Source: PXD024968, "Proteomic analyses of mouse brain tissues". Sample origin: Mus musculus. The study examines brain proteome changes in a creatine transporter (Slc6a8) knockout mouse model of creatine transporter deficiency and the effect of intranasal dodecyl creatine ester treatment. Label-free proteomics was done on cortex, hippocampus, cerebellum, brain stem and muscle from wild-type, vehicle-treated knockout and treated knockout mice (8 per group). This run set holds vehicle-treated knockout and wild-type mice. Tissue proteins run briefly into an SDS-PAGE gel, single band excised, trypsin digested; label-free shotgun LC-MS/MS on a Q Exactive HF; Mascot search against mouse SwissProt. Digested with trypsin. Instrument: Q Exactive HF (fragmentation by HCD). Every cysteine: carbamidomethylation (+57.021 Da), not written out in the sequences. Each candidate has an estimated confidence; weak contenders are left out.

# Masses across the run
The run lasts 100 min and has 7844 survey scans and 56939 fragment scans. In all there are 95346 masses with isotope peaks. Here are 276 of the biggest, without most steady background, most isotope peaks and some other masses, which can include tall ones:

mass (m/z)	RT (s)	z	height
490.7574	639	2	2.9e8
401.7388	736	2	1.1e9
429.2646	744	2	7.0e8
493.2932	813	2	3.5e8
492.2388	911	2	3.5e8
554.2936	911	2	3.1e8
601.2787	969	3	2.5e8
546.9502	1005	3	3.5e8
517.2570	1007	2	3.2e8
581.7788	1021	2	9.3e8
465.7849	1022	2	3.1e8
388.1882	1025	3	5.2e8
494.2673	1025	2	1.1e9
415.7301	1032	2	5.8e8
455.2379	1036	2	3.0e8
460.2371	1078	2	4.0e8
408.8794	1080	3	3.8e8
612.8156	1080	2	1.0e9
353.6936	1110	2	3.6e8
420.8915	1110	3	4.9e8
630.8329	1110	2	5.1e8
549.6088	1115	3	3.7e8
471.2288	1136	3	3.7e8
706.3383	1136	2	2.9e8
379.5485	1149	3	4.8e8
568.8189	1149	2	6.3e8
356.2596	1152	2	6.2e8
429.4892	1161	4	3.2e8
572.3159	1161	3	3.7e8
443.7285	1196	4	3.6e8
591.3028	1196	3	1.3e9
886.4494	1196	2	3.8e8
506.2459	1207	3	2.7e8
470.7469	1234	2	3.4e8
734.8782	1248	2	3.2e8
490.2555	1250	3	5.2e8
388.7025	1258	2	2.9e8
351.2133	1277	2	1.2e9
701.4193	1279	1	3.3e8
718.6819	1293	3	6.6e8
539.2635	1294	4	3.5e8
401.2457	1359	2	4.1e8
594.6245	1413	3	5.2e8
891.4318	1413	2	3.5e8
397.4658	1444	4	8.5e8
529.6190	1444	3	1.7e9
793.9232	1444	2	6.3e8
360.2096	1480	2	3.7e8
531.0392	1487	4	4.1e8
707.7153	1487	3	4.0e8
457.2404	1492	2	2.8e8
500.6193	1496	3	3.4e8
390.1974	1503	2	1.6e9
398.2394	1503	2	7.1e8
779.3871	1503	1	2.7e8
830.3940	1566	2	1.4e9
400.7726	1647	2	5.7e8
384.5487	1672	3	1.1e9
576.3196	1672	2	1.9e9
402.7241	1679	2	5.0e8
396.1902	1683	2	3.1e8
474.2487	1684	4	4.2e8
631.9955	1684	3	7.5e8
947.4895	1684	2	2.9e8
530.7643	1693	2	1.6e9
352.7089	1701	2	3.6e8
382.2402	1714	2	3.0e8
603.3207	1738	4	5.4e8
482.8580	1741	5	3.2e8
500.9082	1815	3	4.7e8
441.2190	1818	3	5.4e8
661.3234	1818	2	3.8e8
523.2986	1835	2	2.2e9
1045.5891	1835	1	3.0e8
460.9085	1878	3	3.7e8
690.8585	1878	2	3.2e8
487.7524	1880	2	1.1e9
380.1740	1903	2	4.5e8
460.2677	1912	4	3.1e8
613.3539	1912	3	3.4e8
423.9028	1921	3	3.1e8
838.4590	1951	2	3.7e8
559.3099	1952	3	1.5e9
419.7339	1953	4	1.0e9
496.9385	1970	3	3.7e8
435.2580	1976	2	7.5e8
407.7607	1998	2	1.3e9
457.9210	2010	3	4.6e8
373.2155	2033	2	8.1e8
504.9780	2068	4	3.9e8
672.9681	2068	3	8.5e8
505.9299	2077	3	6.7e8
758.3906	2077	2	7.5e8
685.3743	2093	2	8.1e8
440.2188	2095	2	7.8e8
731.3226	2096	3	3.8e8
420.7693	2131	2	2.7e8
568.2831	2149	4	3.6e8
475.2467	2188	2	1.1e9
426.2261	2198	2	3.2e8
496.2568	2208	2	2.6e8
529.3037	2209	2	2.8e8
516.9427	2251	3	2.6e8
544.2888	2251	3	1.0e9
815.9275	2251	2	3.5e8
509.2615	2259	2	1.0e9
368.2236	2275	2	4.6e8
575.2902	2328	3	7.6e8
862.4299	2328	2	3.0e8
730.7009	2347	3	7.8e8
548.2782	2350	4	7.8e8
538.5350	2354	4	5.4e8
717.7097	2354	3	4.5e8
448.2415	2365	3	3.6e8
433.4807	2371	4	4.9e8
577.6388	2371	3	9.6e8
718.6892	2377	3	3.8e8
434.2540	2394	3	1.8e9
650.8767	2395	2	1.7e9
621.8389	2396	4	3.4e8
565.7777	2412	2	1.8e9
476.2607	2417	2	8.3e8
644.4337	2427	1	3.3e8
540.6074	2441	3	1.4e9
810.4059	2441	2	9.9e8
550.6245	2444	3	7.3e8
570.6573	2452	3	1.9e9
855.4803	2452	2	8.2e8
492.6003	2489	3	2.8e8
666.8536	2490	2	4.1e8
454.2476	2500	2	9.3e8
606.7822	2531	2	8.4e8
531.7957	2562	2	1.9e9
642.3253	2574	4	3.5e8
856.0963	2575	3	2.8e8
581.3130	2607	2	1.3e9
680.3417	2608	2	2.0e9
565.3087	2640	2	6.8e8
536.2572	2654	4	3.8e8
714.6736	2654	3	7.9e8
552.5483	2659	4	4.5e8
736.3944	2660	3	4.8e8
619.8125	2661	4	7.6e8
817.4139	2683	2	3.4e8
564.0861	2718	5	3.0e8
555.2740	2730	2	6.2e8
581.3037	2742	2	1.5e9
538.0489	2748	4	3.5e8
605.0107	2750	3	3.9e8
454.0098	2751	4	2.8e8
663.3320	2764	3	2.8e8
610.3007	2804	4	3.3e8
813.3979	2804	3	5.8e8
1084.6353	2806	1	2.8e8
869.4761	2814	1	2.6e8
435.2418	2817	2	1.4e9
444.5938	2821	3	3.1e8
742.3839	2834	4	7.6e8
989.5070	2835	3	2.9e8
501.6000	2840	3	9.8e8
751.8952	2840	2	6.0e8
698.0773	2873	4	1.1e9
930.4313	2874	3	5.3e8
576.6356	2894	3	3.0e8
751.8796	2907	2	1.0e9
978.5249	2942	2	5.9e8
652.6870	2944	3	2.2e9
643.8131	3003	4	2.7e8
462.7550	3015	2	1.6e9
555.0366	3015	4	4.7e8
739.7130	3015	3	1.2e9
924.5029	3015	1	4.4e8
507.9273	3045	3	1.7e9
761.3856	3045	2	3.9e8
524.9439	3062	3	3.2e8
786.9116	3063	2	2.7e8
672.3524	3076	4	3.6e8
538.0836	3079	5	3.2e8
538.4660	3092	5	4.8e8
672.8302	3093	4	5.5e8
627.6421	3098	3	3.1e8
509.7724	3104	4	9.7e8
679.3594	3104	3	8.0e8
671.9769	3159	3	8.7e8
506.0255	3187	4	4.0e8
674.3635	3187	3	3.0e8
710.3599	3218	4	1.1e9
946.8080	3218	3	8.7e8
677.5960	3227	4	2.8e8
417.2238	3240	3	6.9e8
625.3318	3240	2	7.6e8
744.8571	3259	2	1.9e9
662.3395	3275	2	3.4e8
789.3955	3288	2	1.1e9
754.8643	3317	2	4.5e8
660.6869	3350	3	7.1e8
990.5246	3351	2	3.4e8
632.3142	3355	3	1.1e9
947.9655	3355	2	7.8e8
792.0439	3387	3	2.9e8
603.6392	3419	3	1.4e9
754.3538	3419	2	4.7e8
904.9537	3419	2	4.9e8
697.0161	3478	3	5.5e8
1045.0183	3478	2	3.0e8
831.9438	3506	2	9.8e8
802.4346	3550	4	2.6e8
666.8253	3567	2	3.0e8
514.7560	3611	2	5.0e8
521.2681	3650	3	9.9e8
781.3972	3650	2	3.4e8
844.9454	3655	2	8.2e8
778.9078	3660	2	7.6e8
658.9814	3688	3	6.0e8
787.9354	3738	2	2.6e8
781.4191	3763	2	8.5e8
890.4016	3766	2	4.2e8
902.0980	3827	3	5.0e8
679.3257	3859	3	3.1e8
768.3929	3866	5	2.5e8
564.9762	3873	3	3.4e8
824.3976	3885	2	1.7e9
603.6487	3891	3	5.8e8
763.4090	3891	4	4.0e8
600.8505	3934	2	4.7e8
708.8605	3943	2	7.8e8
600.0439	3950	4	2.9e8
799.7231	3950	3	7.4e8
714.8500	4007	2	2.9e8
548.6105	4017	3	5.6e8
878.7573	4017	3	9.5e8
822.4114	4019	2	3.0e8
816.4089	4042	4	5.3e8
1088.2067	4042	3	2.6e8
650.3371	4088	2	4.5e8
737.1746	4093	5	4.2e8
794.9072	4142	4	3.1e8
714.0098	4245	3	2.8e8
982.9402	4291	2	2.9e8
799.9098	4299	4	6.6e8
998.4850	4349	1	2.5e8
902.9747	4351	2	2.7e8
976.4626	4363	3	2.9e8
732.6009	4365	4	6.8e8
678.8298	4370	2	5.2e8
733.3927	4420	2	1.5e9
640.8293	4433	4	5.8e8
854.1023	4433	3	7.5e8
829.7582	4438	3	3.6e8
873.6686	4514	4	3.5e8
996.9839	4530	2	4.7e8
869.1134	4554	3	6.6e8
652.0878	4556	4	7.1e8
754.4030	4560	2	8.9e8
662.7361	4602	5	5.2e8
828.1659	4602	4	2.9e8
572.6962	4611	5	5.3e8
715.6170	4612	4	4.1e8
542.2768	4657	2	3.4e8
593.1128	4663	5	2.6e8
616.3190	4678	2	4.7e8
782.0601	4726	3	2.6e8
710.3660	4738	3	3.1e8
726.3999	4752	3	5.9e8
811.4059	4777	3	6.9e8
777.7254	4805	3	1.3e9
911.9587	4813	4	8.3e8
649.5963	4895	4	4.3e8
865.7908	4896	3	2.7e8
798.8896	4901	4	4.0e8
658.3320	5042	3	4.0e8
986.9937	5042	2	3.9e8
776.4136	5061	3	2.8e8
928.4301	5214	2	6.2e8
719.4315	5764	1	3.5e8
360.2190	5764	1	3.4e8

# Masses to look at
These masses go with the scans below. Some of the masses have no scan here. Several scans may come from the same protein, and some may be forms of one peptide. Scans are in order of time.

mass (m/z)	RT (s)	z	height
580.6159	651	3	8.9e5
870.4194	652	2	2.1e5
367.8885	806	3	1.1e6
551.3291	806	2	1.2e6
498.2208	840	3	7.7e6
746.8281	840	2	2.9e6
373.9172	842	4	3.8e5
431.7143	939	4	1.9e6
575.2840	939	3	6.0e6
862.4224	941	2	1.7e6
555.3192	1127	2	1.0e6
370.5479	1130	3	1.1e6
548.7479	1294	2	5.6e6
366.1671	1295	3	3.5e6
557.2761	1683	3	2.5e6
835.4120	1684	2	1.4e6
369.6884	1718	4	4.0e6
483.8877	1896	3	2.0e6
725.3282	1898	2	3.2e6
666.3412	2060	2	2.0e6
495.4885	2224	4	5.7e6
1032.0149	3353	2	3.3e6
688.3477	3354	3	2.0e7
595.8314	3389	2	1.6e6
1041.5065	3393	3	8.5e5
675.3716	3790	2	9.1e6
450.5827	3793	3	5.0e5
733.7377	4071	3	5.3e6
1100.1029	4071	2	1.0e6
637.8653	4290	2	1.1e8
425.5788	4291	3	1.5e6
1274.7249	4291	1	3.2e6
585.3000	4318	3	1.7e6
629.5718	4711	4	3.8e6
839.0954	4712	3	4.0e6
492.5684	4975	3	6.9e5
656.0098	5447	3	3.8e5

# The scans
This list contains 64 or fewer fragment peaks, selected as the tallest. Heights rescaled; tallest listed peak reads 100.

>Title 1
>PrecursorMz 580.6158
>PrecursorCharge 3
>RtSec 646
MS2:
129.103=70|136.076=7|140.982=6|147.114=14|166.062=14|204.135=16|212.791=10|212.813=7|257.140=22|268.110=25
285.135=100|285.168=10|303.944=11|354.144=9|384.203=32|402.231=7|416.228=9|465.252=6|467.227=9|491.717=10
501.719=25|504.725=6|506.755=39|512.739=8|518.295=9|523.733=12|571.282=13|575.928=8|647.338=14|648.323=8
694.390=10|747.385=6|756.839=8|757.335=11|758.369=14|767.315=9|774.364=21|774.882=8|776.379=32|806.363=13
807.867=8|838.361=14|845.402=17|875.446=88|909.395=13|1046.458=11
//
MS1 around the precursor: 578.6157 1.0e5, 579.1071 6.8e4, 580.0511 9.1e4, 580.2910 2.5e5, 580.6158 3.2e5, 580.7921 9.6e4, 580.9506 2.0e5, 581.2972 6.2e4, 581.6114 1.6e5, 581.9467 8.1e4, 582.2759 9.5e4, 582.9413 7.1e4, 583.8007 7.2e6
Leading candidate: KVDTHIHAAACM[Oxidation]NQK
Chance of being right: 90%
Peak assignments:
147.114 → y1
767.315 → y6
838.361 → y7
909.395 → y8
1046.458 → y9
523.733 → y9^2
756.839 → y13^2
806.363 → y14^2
694.390 → b6
416.228 → b7^2
129.103 → y1-H2O
774.364 → y7-CH4SO
757.335 → y13^2 M+1
Another precursor seems to contribute: FHVEEEGKGK, 2+, precursor 580.29. Ions: y2 204.135, b2 285.135, b3 384.203, y5 518.295, y6 647.338, y7 776.379, y8 875.446

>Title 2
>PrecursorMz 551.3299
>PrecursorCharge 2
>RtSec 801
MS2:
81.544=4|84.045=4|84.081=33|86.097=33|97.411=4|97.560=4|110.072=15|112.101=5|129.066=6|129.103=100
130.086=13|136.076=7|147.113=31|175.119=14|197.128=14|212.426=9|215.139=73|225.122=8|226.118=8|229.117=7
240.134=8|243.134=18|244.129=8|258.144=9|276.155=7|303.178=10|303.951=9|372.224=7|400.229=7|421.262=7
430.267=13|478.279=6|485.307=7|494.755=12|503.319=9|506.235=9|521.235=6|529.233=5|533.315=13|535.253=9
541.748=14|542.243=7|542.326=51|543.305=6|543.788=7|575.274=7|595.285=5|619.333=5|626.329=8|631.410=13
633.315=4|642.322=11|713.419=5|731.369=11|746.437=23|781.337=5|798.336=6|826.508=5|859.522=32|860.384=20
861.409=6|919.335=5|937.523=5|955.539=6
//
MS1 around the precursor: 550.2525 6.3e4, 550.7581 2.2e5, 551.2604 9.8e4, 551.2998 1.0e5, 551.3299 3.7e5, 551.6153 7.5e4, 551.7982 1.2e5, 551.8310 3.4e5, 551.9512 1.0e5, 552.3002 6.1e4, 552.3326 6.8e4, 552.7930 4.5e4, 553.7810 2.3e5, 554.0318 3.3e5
Leading candidate: EILDKKVEK
Chance of being right: 99%
Peak assignments:
147.113 → y1
276.155 → y2
503.319 → y4
631.410 → y5
746.437 → y6
859.522 → y7
430.267 → y7^2
243.134 → b2
826.508 → b7
955.539 → b8
478.279 → b8^2
129.103 → y1-H2O
130.086 → y1-NH3
258.144 → y2-H2O
485.307 → y4-H2O
421.262 → y7-H2O^2
225.122 → b2-H2O
937.523 → b8-H2O
215.139 → a2
542.326 → precursor-H2O^2
229.117 → internal LD
244.129 → internal DK
372.224 → internal DKK
84.045 → immonium E-H2O
84.081 → immonium K-NH3
86.097 → immonium L/I

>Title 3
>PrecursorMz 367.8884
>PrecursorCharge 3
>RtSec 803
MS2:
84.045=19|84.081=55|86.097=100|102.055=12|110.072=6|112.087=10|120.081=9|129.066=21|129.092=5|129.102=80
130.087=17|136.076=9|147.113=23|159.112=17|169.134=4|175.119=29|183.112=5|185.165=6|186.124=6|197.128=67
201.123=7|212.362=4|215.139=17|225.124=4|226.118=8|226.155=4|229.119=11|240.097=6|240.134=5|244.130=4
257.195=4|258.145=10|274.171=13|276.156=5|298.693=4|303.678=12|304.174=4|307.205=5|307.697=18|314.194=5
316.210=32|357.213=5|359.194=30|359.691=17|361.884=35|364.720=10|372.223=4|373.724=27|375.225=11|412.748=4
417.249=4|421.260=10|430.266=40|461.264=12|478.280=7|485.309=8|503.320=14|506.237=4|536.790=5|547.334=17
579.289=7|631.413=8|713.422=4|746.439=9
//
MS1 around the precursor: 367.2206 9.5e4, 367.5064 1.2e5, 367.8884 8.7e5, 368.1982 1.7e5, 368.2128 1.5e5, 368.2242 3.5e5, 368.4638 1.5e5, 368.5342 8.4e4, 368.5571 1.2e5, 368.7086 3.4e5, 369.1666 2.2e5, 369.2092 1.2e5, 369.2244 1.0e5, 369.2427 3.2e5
Same neutral mass as scan 2, at another charge and at about the same time. Shared peaks include that scan's b8^2, y1, y2, y4, y5, y6 and y7^2.
Leading candidate: EILDKKVEK
Chance of being right: 99%
Peak assignments:
147.113 → y1
276.156 → y2
375.225 → y3
503.320 → y4
631.413 → y5
316.210 → y5^2
746.439 → y6
373.724 → y6^2
430.266 → y7^2
478.280 → b8^2
129.102 → y1-H2O
130.087 → y1-NH3
258.145 → y2-H2O
357.213 → y3-H2O
485.309 → y4-H2O
307.205 → y5-H2O^2
307.697 → y5-NH3^2
364.720 → y6-H2O^2
421.260 → y7-H2O^2
225.124 → b2-H2O
102.055 → a1
215.139 → a2
361.884 → precursor-H2O^3
201.123 → internal LD-CO
229.119 → internal LD
244.130 → internal DK
257.195 → internal KK
372.223 → internal DKK
84.045 → immonium E-H2O
84.081 → immonium K-NH3
86.097 → immonium L/I

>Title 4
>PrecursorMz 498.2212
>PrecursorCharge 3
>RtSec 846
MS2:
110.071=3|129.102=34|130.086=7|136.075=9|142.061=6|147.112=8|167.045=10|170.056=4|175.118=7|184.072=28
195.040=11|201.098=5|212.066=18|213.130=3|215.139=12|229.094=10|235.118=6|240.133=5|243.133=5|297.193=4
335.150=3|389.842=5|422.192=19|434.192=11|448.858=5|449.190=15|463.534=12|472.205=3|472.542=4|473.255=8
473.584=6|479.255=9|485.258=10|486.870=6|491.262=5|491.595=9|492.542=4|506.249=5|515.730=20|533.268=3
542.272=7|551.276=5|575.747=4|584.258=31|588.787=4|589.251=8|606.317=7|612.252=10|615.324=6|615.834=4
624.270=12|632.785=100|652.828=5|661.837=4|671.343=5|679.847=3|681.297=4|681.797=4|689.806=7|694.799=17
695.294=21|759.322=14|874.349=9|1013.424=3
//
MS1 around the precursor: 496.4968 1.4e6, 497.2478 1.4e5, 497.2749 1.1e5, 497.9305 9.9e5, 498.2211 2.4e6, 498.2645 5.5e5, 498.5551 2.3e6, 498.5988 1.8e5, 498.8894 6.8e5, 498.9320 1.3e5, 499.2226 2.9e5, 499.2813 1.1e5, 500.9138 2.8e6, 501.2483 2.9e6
Leading candidate: NNPHRDFYNCR
Chance of being right: 99%
Peak assignments:
175.118 → y1
335.150 → y2
449.190 → y3
612.252 → y4
759.322 → y5
874.349 → y6
515.730 → y7^2
584.258 → y8^2
389.842 → y8^3
632.785 → y9^2
422.192 → y9^3
689.806 → y10^2
229.094 → b2
1013.424 → y7-NH3
575.747 → y8-NH3^2
624.270 → y9-NH3^2
681.297 → y10-NH3^2
212.066 → b2-NH3
201.098 → a2
492.542 → precursor-NH3^3
235.118 → internal PH
506.249 → internal PHRD
110.071 → immonium H
136.075 → immonium Y
681.797 → y10-NH3^2 M+1

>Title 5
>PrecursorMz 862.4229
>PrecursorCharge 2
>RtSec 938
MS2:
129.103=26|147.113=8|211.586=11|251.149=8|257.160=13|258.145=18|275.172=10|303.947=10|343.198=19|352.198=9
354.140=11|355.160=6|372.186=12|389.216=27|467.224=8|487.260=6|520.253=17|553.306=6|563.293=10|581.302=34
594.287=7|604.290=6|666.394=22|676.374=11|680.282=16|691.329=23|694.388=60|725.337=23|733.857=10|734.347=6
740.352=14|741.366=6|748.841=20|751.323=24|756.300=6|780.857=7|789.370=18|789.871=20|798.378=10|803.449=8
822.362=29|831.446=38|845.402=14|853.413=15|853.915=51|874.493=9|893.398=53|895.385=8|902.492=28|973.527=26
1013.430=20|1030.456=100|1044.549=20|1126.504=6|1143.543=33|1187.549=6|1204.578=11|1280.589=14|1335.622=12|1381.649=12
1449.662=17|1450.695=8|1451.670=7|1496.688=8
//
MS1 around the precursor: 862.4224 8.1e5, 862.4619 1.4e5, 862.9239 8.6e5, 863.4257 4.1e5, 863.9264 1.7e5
Against scan 1, this peptide measures about 15.99 Da lighter. The peaks in common include scan 1's b6 and y1. Shifted by that mass, divided by the ion's charge: that scan's y6 to 751.323, y7 to 822.362, y8 to 893.398, y9 to 1030.456, y13^2 to 748.841.
Leading candidate: KVDTHIHAAACMNQK
Chance of being right: 99%
Peak assignments:
147.113 → y1
275.172 → y2
389.216 → y3
520.253 → y4
680.282 → y5
751.323 → y6
822.362 → y7
893.398 → y8
1030.456 → y9
1143.543 → y10
1280.589 → y11
1381.649 → y12
691.329 → y12^2
1496.688 → y13
748.841 → y13^2
798.378 → y14^2
343.198 → b3
581.302 → b5
694.388 → b6
831.446 → b7
902.492 → b8
973.527 → b9
487.260 → b9^2
1044.549 → b10
1204.578 → b11
1335.622 → b12
1449.662 → b13
725.337 → b13^2
789.370 → b14^2
129.103 → y1-H2O
257.160 → y2-H2O
258.145 → y2-NH3
372.186 → y3-NH3
1013.430 → y9-NH3
1126.504 → y10-NH3
789.871 → y14-NH3^2
563.293 → b5-H2O
676.374 → b6-H2O
1187.549 → b11-NH3
594.287 → b11-NH3^2
780.857 → b14-NH3^2
553.306 → a5
666.394 → a6
803.449 → a7
874.493 → a8
853.413 → precursor-H2O^2
853.915 → precursor-NH3^2
251.149 → internal HI
352.198 → internal THI
354.140 → internal DTH
467.224 → internal DTHI

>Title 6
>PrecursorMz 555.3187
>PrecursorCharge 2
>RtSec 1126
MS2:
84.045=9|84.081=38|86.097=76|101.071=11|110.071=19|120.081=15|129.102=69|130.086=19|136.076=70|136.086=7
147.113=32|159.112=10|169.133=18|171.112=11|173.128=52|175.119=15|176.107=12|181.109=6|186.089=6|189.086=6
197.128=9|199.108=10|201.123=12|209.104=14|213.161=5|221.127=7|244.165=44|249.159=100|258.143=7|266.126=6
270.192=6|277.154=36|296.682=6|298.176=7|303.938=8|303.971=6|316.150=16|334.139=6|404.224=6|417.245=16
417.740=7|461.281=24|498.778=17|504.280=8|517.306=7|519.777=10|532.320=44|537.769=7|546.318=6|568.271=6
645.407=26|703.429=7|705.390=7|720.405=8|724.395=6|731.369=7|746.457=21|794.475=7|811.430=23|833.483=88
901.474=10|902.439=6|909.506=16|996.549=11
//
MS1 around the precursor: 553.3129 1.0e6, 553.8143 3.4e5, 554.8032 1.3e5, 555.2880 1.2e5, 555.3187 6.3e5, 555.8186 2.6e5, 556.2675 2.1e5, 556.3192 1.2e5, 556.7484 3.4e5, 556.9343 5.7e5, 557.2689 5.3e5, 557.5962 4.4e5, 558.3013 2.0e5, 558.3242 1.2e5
Leading candidate: IYSTLAGTRK
Chance of being right: 99%
Peak assignments:
147.113 → y1
461.281 → y4
532.320 → y5
645.407 → y6
746.457 → y7
833.483 → y8
417.245 → y8^2
996.549 → y9
498.778 → y9^2
277.154 → b2
129.102 → y1-H2O
130.086 → y1-NH3
249.159 → a2
546.318 → precursor-H2O^2
189.086 → internal ST
84.081 → immonium K-NH3
86.097 → immonium L/I
136.076 → immonium Y

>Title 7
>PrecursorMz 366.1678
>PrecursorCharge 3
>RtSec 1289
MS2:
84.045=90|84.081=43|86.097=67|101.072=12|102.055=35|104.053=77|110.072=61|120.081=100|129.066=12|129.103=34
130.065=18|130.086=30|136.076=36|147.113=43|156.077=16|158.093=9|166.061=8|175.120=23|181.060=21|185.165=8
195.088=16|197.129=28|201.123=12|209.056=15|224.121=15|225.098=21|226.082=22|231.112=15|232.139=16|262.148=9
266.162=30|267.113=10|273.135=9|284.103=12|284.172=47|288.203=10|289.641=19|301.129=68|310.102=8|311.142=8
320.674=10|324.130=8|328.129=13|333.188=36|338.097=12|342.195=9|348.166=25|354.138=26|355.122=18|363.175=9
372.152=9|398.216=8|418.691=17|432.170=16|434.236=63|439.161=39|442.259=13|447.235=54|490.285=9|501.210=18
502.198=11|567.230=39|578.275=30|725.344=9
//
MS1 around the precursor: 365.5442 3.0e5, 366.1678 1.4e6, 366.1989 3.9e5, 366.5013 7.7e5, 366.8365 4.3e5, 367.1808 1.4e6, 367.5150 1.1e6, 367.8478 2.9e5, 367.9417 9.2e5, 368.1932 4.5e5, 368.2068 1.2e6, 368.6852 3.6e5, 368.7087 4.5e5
Leading candidate: QNEFMYHK
Chance of being right: 99%
Peak assignments:
147.113 → y1
284.172 → y2
447.235 → y3
224.121 → y3^2
578.275 → y4
289.641 → y4^2
725.344 → y5
363.175 → y5^2
372.152 → b3
129.103 → y1-H2O
130.086 → y1-NH3
266.162 → y2-H2O
418.691 → y6-H2O^2
225.098 → b2-H2O
226.082 → b2-NH3
354.138 → b3-H2O
355.122 → b3-NH3
501.210 → b4-H2O
502.198 → b4-NH3
101.072 → a1
273.135 → internal YH-CO
301.129 → internal YH
432.170 → internal MYH
84.045 → immonium E-H2O
84.081 → immonium K-NH3
102.055 → immonium E
104.053 → immonium M
110.072 → immonium H
120.081 → immonium F
136.076 → immonium Y

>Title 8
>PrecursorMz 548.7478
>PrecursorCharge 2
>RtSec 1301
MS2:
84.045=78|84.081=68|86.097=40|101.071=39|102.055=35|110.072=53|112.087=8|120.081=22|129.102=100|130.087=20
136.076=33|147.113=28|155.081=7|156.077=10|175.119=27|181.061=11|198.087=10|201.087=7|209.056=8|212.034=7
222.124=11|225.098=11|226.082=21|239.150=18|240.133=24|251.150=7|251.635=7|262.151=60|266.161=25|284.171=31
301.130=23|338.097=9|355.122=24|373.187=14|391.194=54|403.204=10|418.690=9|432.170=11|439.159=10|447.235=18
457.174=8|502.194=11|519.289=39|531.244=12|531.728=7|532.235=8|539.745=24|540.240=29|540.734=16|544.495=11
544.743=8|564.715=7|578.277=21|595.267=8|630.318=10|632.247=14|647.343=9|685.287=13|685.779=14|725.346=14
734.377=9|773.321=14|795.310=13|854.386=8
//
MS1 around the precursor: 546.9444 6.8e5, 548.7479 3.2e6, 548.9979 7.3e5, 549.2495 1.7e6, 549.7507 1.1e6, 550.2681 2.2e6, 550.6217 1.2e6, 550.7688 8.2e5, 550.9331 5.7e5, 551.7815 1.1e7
Same neutral mass as scan 7, at another charge and at about the same time. Recurring here: that scan's y1, y2, y3, y4 and y5.
Leading candidate: QNEFMYHK
Chance of being right: 99%
Peak assignments:
147.113 → y1
284.171 → y2
447.235 → y3
578.277 → y4
725.346 → y5
854.386 → y6
129.102 → y1-H2O
130.087 → y1-NH3
266.161 → y2-H2O
418.690 → y6-H2O^2
225.098 → b2-H2O
226.082 → b2-NH3
355.122 → b3-NH3
502.194 → b4-NH3
632.247 → b5-H2O
795.310 → b6-H2O
101.071 → a1
539.745 → precursor-H2O^2
540.240 → precursor-NH3^2
432.170 → internal MYH
84.045 → immonium E-H2O
84.081 → immonium K-NH3
102.055 → immonium E
110.072 → immonium H
120.081 → immonium F
136.076 → immonium Y

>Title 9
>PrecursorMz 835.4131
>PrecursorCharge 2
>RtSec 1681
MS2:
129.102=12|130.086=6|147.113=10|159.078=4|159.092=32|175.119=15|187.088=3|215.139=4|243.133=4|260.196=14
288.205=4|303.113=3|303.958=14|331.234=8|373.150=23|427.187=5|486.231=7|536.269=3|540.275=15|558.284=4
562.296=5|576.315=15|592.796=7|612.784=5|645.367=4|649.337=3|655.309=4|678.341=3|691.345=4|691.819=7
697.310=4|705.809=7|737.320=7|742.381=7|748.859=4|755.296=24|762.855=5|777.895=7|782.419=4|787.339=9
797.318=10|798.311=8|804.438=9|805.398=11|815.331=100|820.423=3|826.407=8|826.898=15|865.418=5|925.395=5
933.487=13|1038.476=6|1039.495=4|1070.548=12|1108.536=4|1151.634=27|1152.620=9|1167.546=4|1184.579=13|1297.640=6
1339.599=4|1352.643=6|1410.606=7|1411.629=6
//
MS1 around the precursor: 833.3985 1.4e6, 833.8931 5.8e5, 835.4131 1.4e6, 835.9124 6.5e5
Leading candidate: DAWLNHKNECAAIK
Chance of being right: 99%
Peak assignments:
147.113 → y1
260.196 → y2
331.234 → y3
562.296 → y5
691.345 → y6
805.398 → y7
933.487 → y8
1070.548 → y9
1184.579 → y10
592.796 → y10^2
649.337 → y11^2
742.381 → y12^2
777.895 → y13^2
373.150 → b3
486.231 → b4
865.418 → b7
1108.536 → b9
1339.599 → b11
1410.606 → b12
705.809 → b12^2
129.102 → y1-H2O
130.086 → y1-NH3
1167.546 → y10-NH3
697.310 → b12-NH3^2
159.078 → a2
826.407 → precursor-H2O^2
826.898 → precursor-NH3^2
303.113 → internal CAA
159.092 → immonium W

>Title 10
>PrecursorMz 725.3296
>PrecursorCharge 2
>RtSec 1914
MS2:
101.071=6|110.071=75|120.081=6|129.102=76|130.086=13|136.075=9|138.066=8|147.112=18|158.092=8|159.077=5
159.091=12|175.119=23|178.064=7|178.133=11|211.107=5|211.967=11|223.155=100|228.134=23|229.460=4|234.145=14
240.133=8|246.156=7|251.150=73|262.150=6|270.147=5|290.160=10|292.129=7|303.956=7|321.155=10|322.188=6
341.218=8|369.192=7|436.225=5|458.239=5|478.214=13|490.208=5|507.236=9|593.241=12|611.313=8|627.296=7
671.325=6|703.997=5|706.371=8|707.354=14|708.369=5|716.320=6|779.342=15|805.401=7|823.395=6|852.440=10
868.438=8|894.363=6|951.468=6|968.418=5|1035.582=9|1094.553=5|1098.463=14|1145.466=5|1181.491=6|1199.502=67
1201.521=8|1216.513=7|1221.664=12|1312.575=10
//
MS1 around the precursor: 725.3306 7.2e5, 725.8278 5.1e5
Leading candidate: HITGFDSVDDESK
Chance of being right: 99%
Peak assignments:
147.112 → y1
234.145 → y2
478.214 → y4
593.241 → y5
779.342 → y7
894.363 → y8
1098.463 → y10
1199.502 → y11
1312.575 → y12
251.150 → b2
1216.513 → b11
129.102 → y1-H2O
130.086 → y1-NH3
1181.491 → y11-H2O
223.155 → a2
716.320 → precursor-H2O^2
159.077 → internal TG
110.071 → immonium H
120.081 → immonium F

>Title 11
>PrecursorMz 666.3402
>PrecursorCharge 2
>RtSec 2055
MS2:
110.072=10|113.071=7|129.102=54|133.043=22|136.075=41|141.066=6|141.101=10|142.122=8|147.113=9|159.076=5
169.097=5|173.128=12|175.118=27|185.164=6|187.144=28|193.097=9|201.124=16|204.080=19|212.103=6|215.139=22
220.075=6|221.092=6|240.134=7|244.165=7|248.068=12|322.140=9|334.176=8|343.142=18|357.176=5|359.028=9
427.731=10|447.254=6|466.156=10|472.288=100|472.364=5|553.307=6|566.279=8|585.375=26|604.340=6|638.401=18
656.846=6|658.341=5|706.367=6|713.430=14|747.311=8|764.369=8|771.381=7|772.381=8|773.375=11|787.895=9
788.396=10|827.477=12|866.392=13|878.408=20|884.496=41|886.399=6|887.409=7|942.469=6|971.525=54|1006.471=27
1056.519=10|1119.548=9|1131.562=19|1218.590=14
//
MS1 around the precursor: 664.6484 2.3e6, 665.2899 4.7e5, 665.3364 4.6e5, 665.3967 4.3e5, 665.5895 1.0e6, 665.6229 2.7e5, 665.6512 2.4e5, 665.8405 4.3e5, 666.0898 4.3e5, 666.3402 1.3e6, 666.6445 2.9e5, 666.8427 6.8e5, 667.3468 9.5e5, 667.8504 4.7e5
Leading candidate: ISCSGNQLPTVR
Chance of being right: 99%
Peak assignments:
175.118 → y1
472.288 → y4
585.375 → y5
713.430 → y6
827.477 → y7
884.496 → y8
971.525 → y9
1131.562 → y10
566.279 → y10^2
1218.590 → y11
201.124 → b2
747.311 → b7
343.142 → b3-H2O
173.128 → a2
133.043 → immonium C(cam)

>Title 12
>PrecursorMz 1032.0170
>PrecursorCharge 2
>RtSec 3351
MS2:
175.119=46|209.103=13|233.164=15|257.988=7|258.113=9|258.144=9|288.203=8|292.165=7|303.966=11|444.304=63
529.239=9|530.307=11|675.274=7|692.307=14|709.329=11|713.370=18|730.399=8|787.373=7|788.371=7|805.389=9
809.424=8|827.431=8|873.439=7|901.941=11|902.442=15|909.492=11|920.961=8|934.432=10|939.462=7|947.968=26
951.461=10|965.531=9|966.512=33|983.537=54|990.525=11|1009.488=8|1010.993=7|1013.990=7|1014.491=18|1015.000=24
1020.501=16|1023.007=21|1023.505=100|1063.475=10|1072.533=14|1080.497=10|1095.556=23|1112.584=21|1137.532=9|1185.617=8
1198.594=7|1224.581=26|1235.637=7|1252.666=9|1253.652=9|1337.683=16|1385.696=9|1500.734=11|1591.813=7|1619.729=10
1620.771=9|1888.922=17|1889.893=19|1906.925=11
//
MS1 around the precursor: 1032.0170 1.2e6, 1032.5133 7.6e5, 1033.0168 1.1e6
Leading candidate: FLGNNYLEEGPVGNDIRR
Chance of being right: 99%
Peak assignments:
175.119 → y1
444.304 → y3
730.399 → y6
983.537 → y9
1112.584 → y10
873.439 → y15^2
901.941 → y16^2
709.329 → b6
951.461 → b8
1080.497 → b9
1137.532 → b10
1619.729 → b15
1888.922 → b17
713.370 → y6-NH3
909.492 → y8-NH3
965.531 → y9-H2O
966.512 → y9-NH3
1095.556 → y10-NH3
1337.683 → y12-NH3
1500.734 → y13-NH3
529.239 → b5-NH3
692.307 → b6-NH3
805.389 → b7-NH3
934.432 → b8-NH3
1063.475 → b9-NH3
233.164 → a2
1023.007 → precursor-H2O^2
1023.505 → precursor-NH3^2
902.442 → y16^2 M+1

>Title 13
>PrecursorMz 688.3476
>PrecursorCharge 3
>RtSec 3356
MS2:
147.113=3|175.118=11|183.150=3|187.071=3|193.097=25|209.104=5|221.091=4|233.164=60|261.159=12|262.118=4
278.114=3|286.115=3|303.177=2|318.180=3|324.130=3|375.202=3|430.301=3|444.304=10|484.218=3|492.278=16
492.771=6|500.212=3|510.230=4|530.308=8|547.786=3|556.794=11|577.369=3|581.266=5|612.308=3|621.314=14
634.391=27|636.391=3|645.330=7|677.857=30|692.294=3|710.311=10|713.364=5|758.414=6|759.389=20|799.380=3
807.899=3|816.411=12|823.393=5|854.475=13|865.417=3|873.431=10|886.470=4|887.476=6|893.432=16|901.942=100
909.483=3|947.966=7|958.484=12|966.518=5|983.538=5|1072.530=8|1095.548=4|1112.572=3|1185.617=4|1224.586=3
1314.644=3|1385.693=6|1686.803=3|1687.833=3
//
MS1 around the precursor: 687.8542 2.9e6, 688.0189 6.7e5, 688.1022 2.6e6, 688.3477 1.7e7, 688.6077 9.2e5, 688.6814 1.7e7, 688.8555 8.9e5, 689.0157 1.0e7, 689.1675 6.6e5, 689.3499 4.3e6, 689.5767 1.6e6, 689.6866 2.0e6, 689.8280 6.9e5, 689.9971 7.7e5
Same neutral mass as scan 12, at another charge and at about the same time. The peaks in common include that scan's y1, y3, y9, y10, y15^2 and y16^2.
Leading candidate: FLGNNYLEEGPVGNDIRR
Chance of being right: 99%
Peak assignments:
175.118 → y1
444.304 → y3
983.538 → y9
1112.572 → y10
556.794 → y10^2
621.314 → y11^2
677.857 → y12^2
759.389 → y13^2
816.411 → y14^2
873.431 → y15^2
901.942 → y16^2
958.484 → y17^2
261.159 → b2
318.180 → b3
713.364 → y6-NH3
909.483 → y8-NH3
966.518 → y9-NH3
1095.548 → y10-NH3
547.786 → y10-H2O^2
1224.586 → y11-NH3
612.308 → y11-H2O^2
807.899 → y14-NH3^2
893.432 → y16-NH3^2
233.164 → a2
187.071 → internal EG
278.114 → internal NY
286.115 → internal GNN

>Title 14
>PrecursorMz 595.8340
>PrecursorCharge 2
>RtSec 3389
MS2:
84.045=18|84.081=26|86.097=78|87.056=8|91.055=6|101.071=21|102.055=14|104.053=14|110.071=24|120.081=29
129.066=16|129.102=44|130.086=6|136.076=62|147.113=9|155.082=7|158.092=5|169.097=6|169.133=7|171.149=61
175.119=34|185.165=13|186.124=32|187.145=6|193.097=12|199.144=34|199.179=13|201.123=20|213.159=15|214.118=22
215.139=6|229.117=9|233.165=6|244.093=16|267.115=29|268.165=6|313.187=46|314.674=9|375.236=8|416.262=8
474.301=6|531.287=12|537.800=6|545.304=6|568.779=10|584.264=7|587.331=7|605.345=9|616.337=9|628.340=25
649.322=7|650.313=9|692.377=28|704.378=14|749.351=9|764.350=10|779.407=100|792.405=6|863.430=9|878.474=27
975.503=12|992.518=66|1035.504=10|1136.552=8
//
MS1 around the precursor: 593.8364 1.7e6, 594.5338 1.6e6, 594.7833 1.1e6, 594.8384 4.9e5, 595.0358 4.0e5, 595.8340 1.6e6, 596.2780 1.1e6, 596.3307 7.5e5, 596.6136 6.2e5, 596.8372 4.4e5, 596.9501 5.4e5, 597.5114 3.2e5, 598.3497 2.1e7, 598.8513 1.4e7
Leading candidate: VVNVSSMVSLR
Chance of being right: 99%
Peak assignments:
175.119 → y1
375.236 → y3
474.301 → y4
605.345 → y5
692.377 → y6
779.407 → y7
878.474 → y8
992.518 → y9
199.144 → b2
313.187 → b3
158.092 → y1-NH3
587.331 → y5-H2O
171.149 → a2
186.124 → internal VN-CO
201.123 → internal SL
214.118 → internal VN
86.097 → immonium L/I
87.056 → immonium N
104.053 → immonium M
Another precursor seems to contribute: GADIMYTGTLDCWRK, 3+, precursor 596.28. Ions: b2 129.066, y1 147.113, b3 244.093, y4 649.322, y5 764.350, y8 1035.504, y9 1136.552

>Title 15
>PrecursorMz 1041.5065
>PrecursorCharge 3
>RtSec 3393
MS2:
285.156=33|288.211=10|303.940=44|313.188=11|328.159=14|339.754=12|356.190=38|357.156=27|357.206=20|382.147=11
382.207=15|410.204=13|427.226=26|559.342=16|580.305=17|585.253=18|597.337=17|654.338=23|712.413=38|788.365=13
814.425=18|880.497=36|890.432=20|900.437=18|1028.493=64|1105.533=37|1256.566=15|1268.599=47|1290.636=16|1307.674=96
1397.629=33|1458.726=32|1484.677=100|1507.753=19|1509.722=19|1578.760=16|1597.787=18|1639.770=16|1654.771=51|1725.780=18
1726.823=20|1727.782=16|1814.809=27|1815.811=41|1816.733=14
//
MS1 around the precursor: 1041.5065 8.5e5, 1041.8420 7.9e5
Leading candidate: MREAALNNQPMQVMAEPSNEPAPALFHK isolated at M+1
Chance of being right: 55%
Alternatives: MREAALNNQPMQ[Deamidated]VMAEPSNEPAPALFHK (confidence 30%)
Deamidation and a 13C precursor both add about 1 Da.
Peak assignments for the first candidate:
712.413 → y6
880.497 → y8
1307.674 → y12
654.338 → y12^2
1507.753 → y14
900.437 → b8
1028.493 → b9
1256.566 → b11
1814.809 → b16
1290.636 → y12-NH3
328.159 → b6-NH3^2
357.156 → internal QPM
597.337 → internal PAPALF
1815.811 → b16 M+1

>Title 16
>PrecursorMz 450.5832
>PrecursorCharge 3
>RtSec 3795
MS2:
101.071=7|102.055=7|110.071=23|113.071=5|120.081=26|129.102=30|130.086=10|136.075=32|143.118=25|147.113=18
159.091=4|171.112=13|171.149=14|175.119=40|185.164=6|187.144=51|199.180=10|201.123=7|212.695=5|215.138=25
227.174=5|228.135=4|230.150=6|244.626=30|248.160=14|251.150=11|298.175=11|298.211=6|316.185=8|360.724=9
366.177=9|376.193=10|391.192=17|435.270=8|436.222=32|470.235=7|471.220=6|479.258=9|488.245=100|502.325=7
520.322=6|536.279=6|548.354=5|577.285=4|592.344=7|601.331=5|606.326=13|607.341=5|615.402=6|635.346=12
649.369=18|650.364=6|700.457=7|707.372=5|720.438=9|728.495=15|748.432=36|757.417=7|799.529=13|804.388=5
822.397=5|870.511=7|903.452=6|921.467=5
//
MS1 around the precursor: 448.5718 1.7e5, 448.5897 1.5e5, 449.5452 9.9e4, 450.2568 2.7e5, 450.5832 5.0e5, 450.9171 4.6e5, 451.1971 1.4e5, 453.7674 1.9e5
Leading candidate: TLTIVDTGIGMTK
Chance of being right: 50%
Alternatives: TLTLVDTGIGMTK (confidence 50%)
Leucine and isoleucine cannot be told apart here.
Peak assignments for the first candidate:
147.113 → y1
248.160 → y2
436.222 → y4
606.326 → y6
707.372 → y7
822.397 → y8
921.467 → y9
215.138 → b2
316.185 → b3
129.102 → y1-H2O
130.086 → y1-NH3
230.150 → y2-H2O
804.388 → y8-H2O
903.452 → y9-H2O
298.175 → b3-H2O
187.144 → a2
228.135 → internal GIG

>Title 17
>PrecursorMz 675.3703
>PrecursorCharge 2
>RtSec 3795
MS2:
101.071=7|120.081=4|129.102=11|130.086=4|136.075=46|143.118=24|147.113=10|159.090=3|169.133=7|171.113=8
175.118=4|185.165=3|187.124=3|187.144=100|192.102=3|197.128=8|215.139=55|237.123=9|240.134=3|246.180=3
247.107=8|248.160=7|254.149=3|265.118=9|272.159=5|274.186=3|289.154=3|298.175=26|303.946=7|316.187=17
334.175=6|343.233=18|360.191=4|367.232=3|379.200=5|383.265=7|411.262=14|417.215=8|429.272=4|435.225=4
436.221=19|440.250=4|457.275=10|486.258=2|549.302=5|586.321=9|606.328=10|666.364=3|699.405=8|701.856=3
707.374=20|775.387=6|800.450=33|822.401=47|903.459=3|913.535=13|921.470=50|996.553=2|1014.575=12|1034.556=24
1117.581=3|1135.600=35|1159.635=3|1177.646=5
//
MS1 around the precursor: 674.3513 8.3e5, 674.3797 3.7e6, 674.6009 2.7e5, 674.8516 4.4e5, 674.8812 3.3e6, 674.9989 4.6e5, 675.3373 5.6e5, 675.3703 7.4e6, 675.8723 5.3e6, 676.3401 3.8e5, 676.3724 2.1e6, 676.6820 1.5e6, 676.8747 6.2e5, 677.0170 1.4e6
Leading candidate: TLTIVDTGIGMTK
Chance of being right: 50%
Alternatives: TLTLVDTGIGMTK (confidence 50%)
Leucine and isoleucine cannot be told apart here.
Peak assignments for the first candidate:
147.113 → y1
248.160 → y2
379.200 → y3
436.221 → y4
549.302 → y5
606.328 → y6
707.374 → y7
822.401 → y8
921.470 → y9
1034.556 → y10
1135.600 → y11
215.139 → b2
316.187 → b3
429.272 → b4
129.102 → y1-H2O
130.086 → y1-NH3
903.459 → y9-H2O
1117.581 → y11-H2O
197.128 → b2-H2O
298.175 → b3-H2O
411.262 → b4-H2O
187.144 → a2
666.364 → precursor-H2O^2
143.118 → internal GI-CO
171.113 → internal GI
254.149 → internal TGI-H2O
272.159 → internal TGI

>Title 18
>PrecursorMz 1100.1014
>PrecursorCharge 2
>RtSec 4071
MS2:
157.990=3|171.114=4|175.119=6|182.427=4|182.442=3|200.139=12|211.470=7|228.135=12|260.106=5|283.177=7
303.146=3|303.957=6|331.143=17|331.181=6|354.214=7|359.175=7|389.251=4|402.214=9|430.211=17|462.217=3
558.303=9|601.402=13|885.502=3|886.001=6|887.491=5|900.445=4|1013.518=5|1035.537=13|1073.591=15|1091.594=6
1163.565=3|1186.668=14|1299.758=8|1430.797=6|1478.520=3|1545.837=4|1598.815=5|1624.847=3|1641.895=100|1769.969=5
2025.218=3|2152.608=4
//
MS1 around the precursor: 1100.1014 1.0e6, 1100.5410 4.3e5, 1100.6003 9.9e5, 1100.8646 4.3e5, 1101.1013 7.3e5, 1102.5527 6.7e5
Leading candidate: VAGMAKPNMIISVNGDLVTIR
Chance of being right: 99%
Peak assignments:
175.119 → y1
389.251 → y3
601.402 → y5
887.491 → y8
1073.591 → y10
1186.668 → y11
1299.758 → y12
1430.797 → y13
1641.895 → y15
1769.969 → y16
885.502 → y16^2
171.114 → b2
228.135 → b3
359.175 → b4
430.211 → b5
558.303 → b6
900.445 → b9
1013.518 → b10
1598.815 → b16
1624.847 → y15-NH3
200.139 → a3
331.181 → a4
402.214 → a5
1091.594 → precursor-NH3^2
260.106 → internal AGM
331.143 → internal AGMA
886.001 → y16^2 M+1

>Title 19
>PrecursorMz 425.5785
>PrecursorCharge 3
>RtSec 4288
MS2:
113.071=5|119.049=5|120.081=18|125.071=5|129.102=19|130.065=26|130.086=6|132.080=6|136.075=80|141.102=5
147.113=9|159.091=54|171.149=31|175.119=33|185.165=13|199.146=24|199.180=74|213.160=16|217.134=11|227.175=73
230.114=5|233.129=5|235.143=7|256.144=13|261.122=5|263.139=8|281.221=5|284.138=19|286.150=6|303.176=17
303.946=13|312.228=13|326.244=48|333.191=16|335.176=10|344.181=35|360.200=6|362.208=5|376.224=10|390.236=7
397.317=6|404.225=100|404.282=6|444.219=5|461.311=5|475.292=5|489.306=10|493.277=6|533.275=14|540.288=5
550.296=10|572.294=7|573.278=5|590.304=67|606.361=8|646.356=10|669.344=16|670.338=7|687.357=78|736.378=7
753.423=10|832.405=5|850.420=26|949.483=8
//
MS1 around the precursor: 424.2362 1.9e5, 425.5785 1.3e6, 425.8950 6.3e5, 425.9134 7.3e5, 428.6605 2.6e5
Leading candidate: LLVVYPWTQR
Chance of being right: 99%
Peak assignments:
175.119 → y1
303.176 → y2
404.225 → y3
590.304 → y4
687.357 → y5
344.181 → y5^2
850.420 → y6
949.483 → y7
227.175 → b2
326.244 → b3
286.150 → y2-NH3
572.294 → y4-H2O
573.278 → y4-NH3
669.344 → y5-H2O
335.176 → y5-H2O^2
832.405 → y6-H2O
199.180 → a2
171.149 → internal VV-CO
185.165 → internal LV-CO
199.146 → internal VV
213.160 → internal LV
230.114 → internal TQ
233.129 → internal YP-CO
235.143 → internal VY-CO
256.144 → internal PW-CO
261.122 → internal YP
263.139 → internal VY
284.138 → internal PW
312.228 → internal LVV
362.208 → internal VVY
475.292 → internal LVVY
136.075 → immonium Y
159.091 → immonium W

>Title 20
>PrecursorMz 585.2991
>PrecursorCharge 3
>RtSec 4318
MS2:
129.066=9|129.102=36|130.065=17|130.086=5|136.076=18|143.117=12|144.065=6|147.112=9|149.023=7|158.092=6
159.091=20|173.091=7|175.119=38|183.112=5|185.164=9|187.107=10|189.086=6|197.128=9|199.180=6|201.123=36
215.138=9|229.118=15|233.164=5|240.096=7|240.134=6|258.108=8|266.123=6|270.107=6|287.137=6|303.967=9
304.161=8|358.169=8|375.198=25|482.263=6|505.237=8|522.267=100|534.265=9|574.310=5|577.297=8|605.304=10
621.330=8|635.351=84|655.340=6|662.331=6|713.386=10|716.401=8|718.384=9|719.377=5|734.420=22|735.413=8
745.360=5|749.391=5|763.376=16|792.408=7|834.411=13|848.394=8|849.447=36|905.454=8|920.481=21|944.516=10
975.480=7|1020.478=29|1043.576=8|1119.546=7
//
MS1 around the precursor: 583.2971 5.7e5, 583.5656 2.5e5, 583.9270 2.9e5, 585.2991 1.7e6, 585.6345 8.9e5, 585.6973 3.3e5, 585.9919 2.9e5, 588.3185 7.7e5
Leading candidate: ATKEFWAADVIFAER
Chance of being right: 99%
Peak assignments:
175.119 → y1
304.161 → y2
375.198 → y3
522.267 → y4
635.351 → y5
734.420 → y6
849.447 → y7
920.481 → y8
173.091 → b2
577.297 → b5
763.376 → b6
834.411 → b7
905.454 → b8
1020.478 → b9
1119.546 → b10
158.092 → y1-NH3
287.137 → y2-NH3
358.169 → y3-NH3
505.237 → y4-NH3
716.401 → y6-H2O
745.360 → b6-H2O
258.108 → internal AAD
159.091 → immonium W

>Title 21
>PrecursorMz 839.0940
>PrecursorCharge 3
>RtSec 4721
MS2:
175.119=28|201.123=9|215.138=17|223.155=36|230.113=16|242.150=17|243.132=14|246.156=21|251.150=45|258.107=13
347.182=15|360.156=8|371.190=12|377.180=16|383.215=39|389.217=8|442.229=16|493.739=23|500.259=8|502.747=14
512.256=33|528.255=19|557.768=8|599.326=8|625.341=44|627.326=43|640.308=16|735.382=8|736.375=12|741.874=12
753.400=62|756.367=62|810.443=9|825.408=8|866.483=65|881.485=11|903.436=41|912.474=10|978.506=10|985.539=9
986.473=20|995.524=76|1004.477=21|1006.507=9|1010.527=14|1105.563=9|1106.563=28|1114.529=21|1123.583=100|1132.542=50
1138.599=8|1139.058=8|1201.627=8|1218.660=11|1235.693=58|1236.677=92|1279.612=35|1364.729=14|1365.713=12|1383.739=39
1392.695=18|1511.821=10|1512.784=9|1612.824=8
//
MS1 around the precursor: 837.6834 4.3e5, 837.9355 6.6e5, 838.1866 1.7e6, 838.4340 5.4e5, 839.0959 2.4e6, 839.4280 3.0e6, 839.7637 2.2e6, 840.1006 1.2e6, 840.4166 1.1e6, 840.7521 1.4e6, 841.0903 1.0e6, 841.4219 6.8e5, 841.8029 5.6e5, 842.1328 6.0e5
Leading candidate: HLNYVEFTQFLQELQLEHAR
Chance of being right: 99%
Peak assignments:
175.119 → y1
246.156 → y2
383.215 → y3
512.256 → y4
625.341 → y5
753.400 → y6
866.483 → y7
995.524 → y8
1123.583 → y9
1236.677 → y10
1383.739 → y11
251.150 → b2
528.255 → b4
627.326 → b5
756.367 → b6
903.436 → b7
1004.477 → b8
502.747 → b8^2
1132.542 → b9
1279.612 → b10
640.308 → b10^2
1392.695 → b11
825.408 → b13^2
735.382 → y6-H2O
736.375 → y6-NH3
978.506 → y8-NH3
1106.563 → y9-NH3
1218.660 → y10-H2O
347.182 → b3-H2O
986.473 → b8-H2O
493.739 → b8-H2O^2
1114.529 → b9-H2O
557.768 → b9-H2O^2
223.155 → a2
500.259 → a4
599.326 → a5
215.138 → internal EL-CO
230.113 → internal TQ
242.150 → internal LQ
243.132 → internal EL
258.107 → internal QE
371.190 → internal LQE
377.180 → internal NYV
389.217 → internal QFL

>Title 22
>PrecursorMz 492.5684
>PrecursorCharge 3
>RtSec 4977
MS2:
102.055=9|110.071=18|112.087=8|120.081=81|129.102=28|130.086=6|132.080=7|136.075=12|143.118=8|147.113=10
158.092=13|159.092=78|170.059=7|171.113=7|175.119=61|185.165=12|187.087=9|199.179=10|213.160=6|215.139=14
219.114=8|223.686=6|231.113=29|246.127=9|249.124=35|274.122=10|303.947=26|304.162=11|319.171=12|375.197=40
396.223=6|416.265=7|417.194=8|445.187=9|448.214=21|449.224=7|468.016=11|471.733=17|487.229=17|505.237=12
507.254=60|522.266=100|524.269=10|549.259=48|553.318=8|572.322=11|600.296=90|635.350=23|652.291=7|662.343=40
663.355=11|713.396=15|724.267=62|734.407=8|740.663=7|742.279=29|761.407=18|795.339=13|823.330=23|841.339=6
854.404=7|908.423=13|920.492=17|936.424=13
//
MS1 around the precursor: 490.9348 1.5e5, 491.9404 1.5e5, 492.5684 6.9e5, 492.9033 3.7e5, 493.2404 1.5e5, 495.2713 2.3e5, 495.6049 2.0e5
Compared with scan 20, this peptide measures about 278.19 Da lighter. The peaks in common include scan 20's y1, y2, y3, y4 and y5. Moved by the same mass: that scan's b9 to 742.279 (b6 here).
Leading candidate: EFWAADVIFAER with a sodium ion in place of a proton (+21.982 Da) (unlocalised)
Chance of being right: 90%
Peak assignments:
175.119 → y1
304.162 → y2
375.197 → y3
522.266 → y4
635.350 → y5
471.733 → y8^2
507.254 → y9^2
600.296 → y10^2
742.279 → b6
158.092 → y1-NH3
505.237 → y4-NH3
854.404 → y7-NH3
445.187 → b3-H2O
724.267 → b6-H2O
823.330 → b7-H2O
936.424 → b8-H2O
102.055 → a1
249.124 → a2
185.165 → internal VI-CO
213.160 → internal VI
219.114 → internal FA
112.087 → immonium R-NH3
120.081 → immonium F
159.092 → immonium W

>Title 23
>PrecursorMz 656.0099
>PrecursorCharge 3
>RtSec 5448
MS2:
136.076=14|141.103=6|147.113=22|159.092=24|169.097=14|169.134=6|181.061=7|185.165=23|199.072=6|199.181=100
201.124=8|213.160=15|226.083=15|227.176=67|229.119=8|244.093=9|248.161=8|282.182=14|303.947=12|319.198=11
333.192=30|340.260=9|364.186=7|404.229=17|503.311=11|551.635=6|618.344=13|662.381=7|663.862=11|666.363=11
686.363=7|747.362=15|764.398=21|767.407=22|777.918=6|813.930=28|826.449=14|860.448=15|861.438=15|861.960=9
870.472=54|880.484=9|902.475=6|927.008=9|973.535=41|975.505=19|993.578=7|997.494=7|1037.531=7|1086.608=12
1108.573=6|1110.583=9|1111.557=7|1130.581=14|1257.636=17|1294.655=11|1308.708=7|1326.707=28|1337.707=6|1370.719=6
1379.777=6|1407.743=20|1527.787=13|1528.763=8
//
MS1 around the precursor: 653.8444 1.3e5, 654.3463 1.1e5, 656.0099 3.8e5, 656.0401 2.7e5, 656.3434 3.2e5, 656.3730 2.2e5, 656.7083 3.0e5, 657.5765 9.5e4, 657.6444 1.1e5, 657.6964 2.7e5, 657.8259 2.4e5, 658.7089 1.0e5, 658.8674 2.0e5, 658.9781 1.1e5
Leading candidate: ENAPAIIFIDEIDAIATK with a sodium ion in place of a proton (+21.982 Da); the site is not settled
Chance of being right: 90%
Peak assignments:
147.113 → y1
248.161 → y2
319.198 → y3
618.344 → y6
997.494 → y9
1257.636 → y11
1370.719 → y12
777.918 → y14^2
826.449 → y15^2
861.960 → y16^2
244.093 → b2
226.083 → b2-H2O

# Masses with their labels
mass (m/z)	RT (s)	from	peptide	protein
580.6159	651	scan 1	KVDTHIHAAACM[Oxidation]NQK	Ampd1 (or a close relative)
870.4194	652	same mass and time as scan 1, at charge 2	KVDTHIHAAACM[Oxidation]NQK	Ampd1 (or a close relative)
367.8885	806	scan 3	EILDKKVEK	Hsp90ab1
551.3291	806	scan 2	EILDKKVEK	Hsp90ab1
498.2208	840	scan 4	NNPHRDFYNCR	Ampd1
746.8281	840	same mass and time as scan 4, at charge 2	NNPHRDFYNCR	Ampd1
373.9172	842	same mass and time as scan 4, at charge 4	NNPHRDFYNCR	Ampd1
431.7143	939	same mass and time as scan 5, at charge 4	KVDTHIHAAACMNQK	Ampd1 (or a close relative)
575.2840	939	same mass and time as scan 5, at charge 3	KVDTHIHAAACMNQK	Ampd1 (or a close relative)
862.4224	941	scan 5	KVDTHIHAAACMNQK	Ampd1 (or a close relative)
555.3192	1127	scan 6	IYSTLAGTRK	Slc25a12
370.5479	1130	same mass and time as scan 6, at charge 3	IYSTLAGTRK	Slc25a12
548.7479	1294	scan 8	QNEFMYHK	Smyd1
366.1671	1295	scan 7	QNEFMYHK	Smyd1
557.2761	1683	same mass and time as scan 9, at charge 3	DAWLNHKNECAAIK	Smyd1
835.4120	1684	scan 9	DAWLNHKNECAAIK	Smyd1
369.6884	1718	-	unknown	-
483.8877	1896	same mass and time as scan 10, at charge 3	HITGFDSVDDESK	Ampd1
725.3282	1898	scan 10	HITGFDSVDDESK	Ampd1
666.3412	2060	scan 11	ISCSGNQLPTVR	Col6a3
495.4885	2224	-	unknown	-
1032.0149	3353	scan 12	FLGNNYLEEGPVGNDIRR	Ampd1
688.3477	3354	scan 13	FLGNNYLEEGPVGNDIRR	Ampd1
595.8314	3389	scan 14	VVNVSSMVSLR	Cbr1
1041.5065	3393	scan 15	MREAALNNQPMQVMAEPSNEPAPALFHK isolated at M+1 (uncertain)	Smyd1
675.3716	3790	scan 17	TLTIVDTGIGMTK (I or L uncertain)	Hsp90ab1 (or a close relative)
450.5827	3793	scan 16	TLTIVDTGIGMTK (I or L uncertain)	Hsp90ab1 (or a close relative)
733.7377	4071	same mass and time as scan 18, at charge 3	VAGMAKPNMIISVNGDLVTIR	Fabp4
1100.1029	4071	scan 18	VAGMAKPNMIISVNGDLVTIR	Fabp4
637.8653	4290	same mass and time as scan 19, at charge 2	LLVVYPWTQR	Hbb-bs (or a close relative)
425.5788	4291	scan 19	LLVVYPWTQR	Hbb-bs (or a close relative)
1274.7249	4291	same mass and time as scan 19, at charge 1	LLVVYPWTQR	Hbb-bs (or a close relative)
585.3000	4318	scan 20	ATKEFWAADVIFAER	Smyd1
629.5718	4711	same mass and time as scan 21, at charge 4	HLNYVEFTQFLQELQLEHAR	Slc25a12
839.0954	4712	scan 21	HLNYVEFTQFLQELQLEHAR	Slc25a12
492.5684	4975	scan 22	EFWAADVIFAER and a sodium ion in place of a proton (+21.982 Da), position not fixed by the fragments	Smyd1
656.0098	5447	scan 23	ENAPAIIFIDEIDAIATK and a sodium ion in place of a proton (+21.982 Da), position not fixed by the fragments	Psmc4

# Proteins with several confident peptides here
- Scans 1, 4, 5, 10, 12 and 13: 4 peptides of AMP deaminase 1 (Ampd1, Q3V1D3). These scans cover residues 286-311, 503-515 and 698-715 of its 745 residues. 1 of the peptides could also come from a close relative.
- Scans 2, 3, 16 and 17: 2 peptides of Heat shock protein HSP 90-beta (Hsp90ab1, P11499). These scans cover residues 83-95 and 569-577 of its 724 residues. 1 of the peptides could also come from a close relative.
- Scans 6 and 21: 2 peptides of Electrogenic aspartate/glutamate antiporter SLC25A12, mitochondrial (Slc25a12, Q8BH59). These scans cover residues 144-163 and 235-244 of its 677 residues.
- Scans 7, 8, 9, 15, 20 and 22: 5 peptides of Histone-lysine N-methyltransferase Smyd1 (Smyd1, P97443). These scans cover residues 23-37, 81-94 and 453-488 of its 490 residues.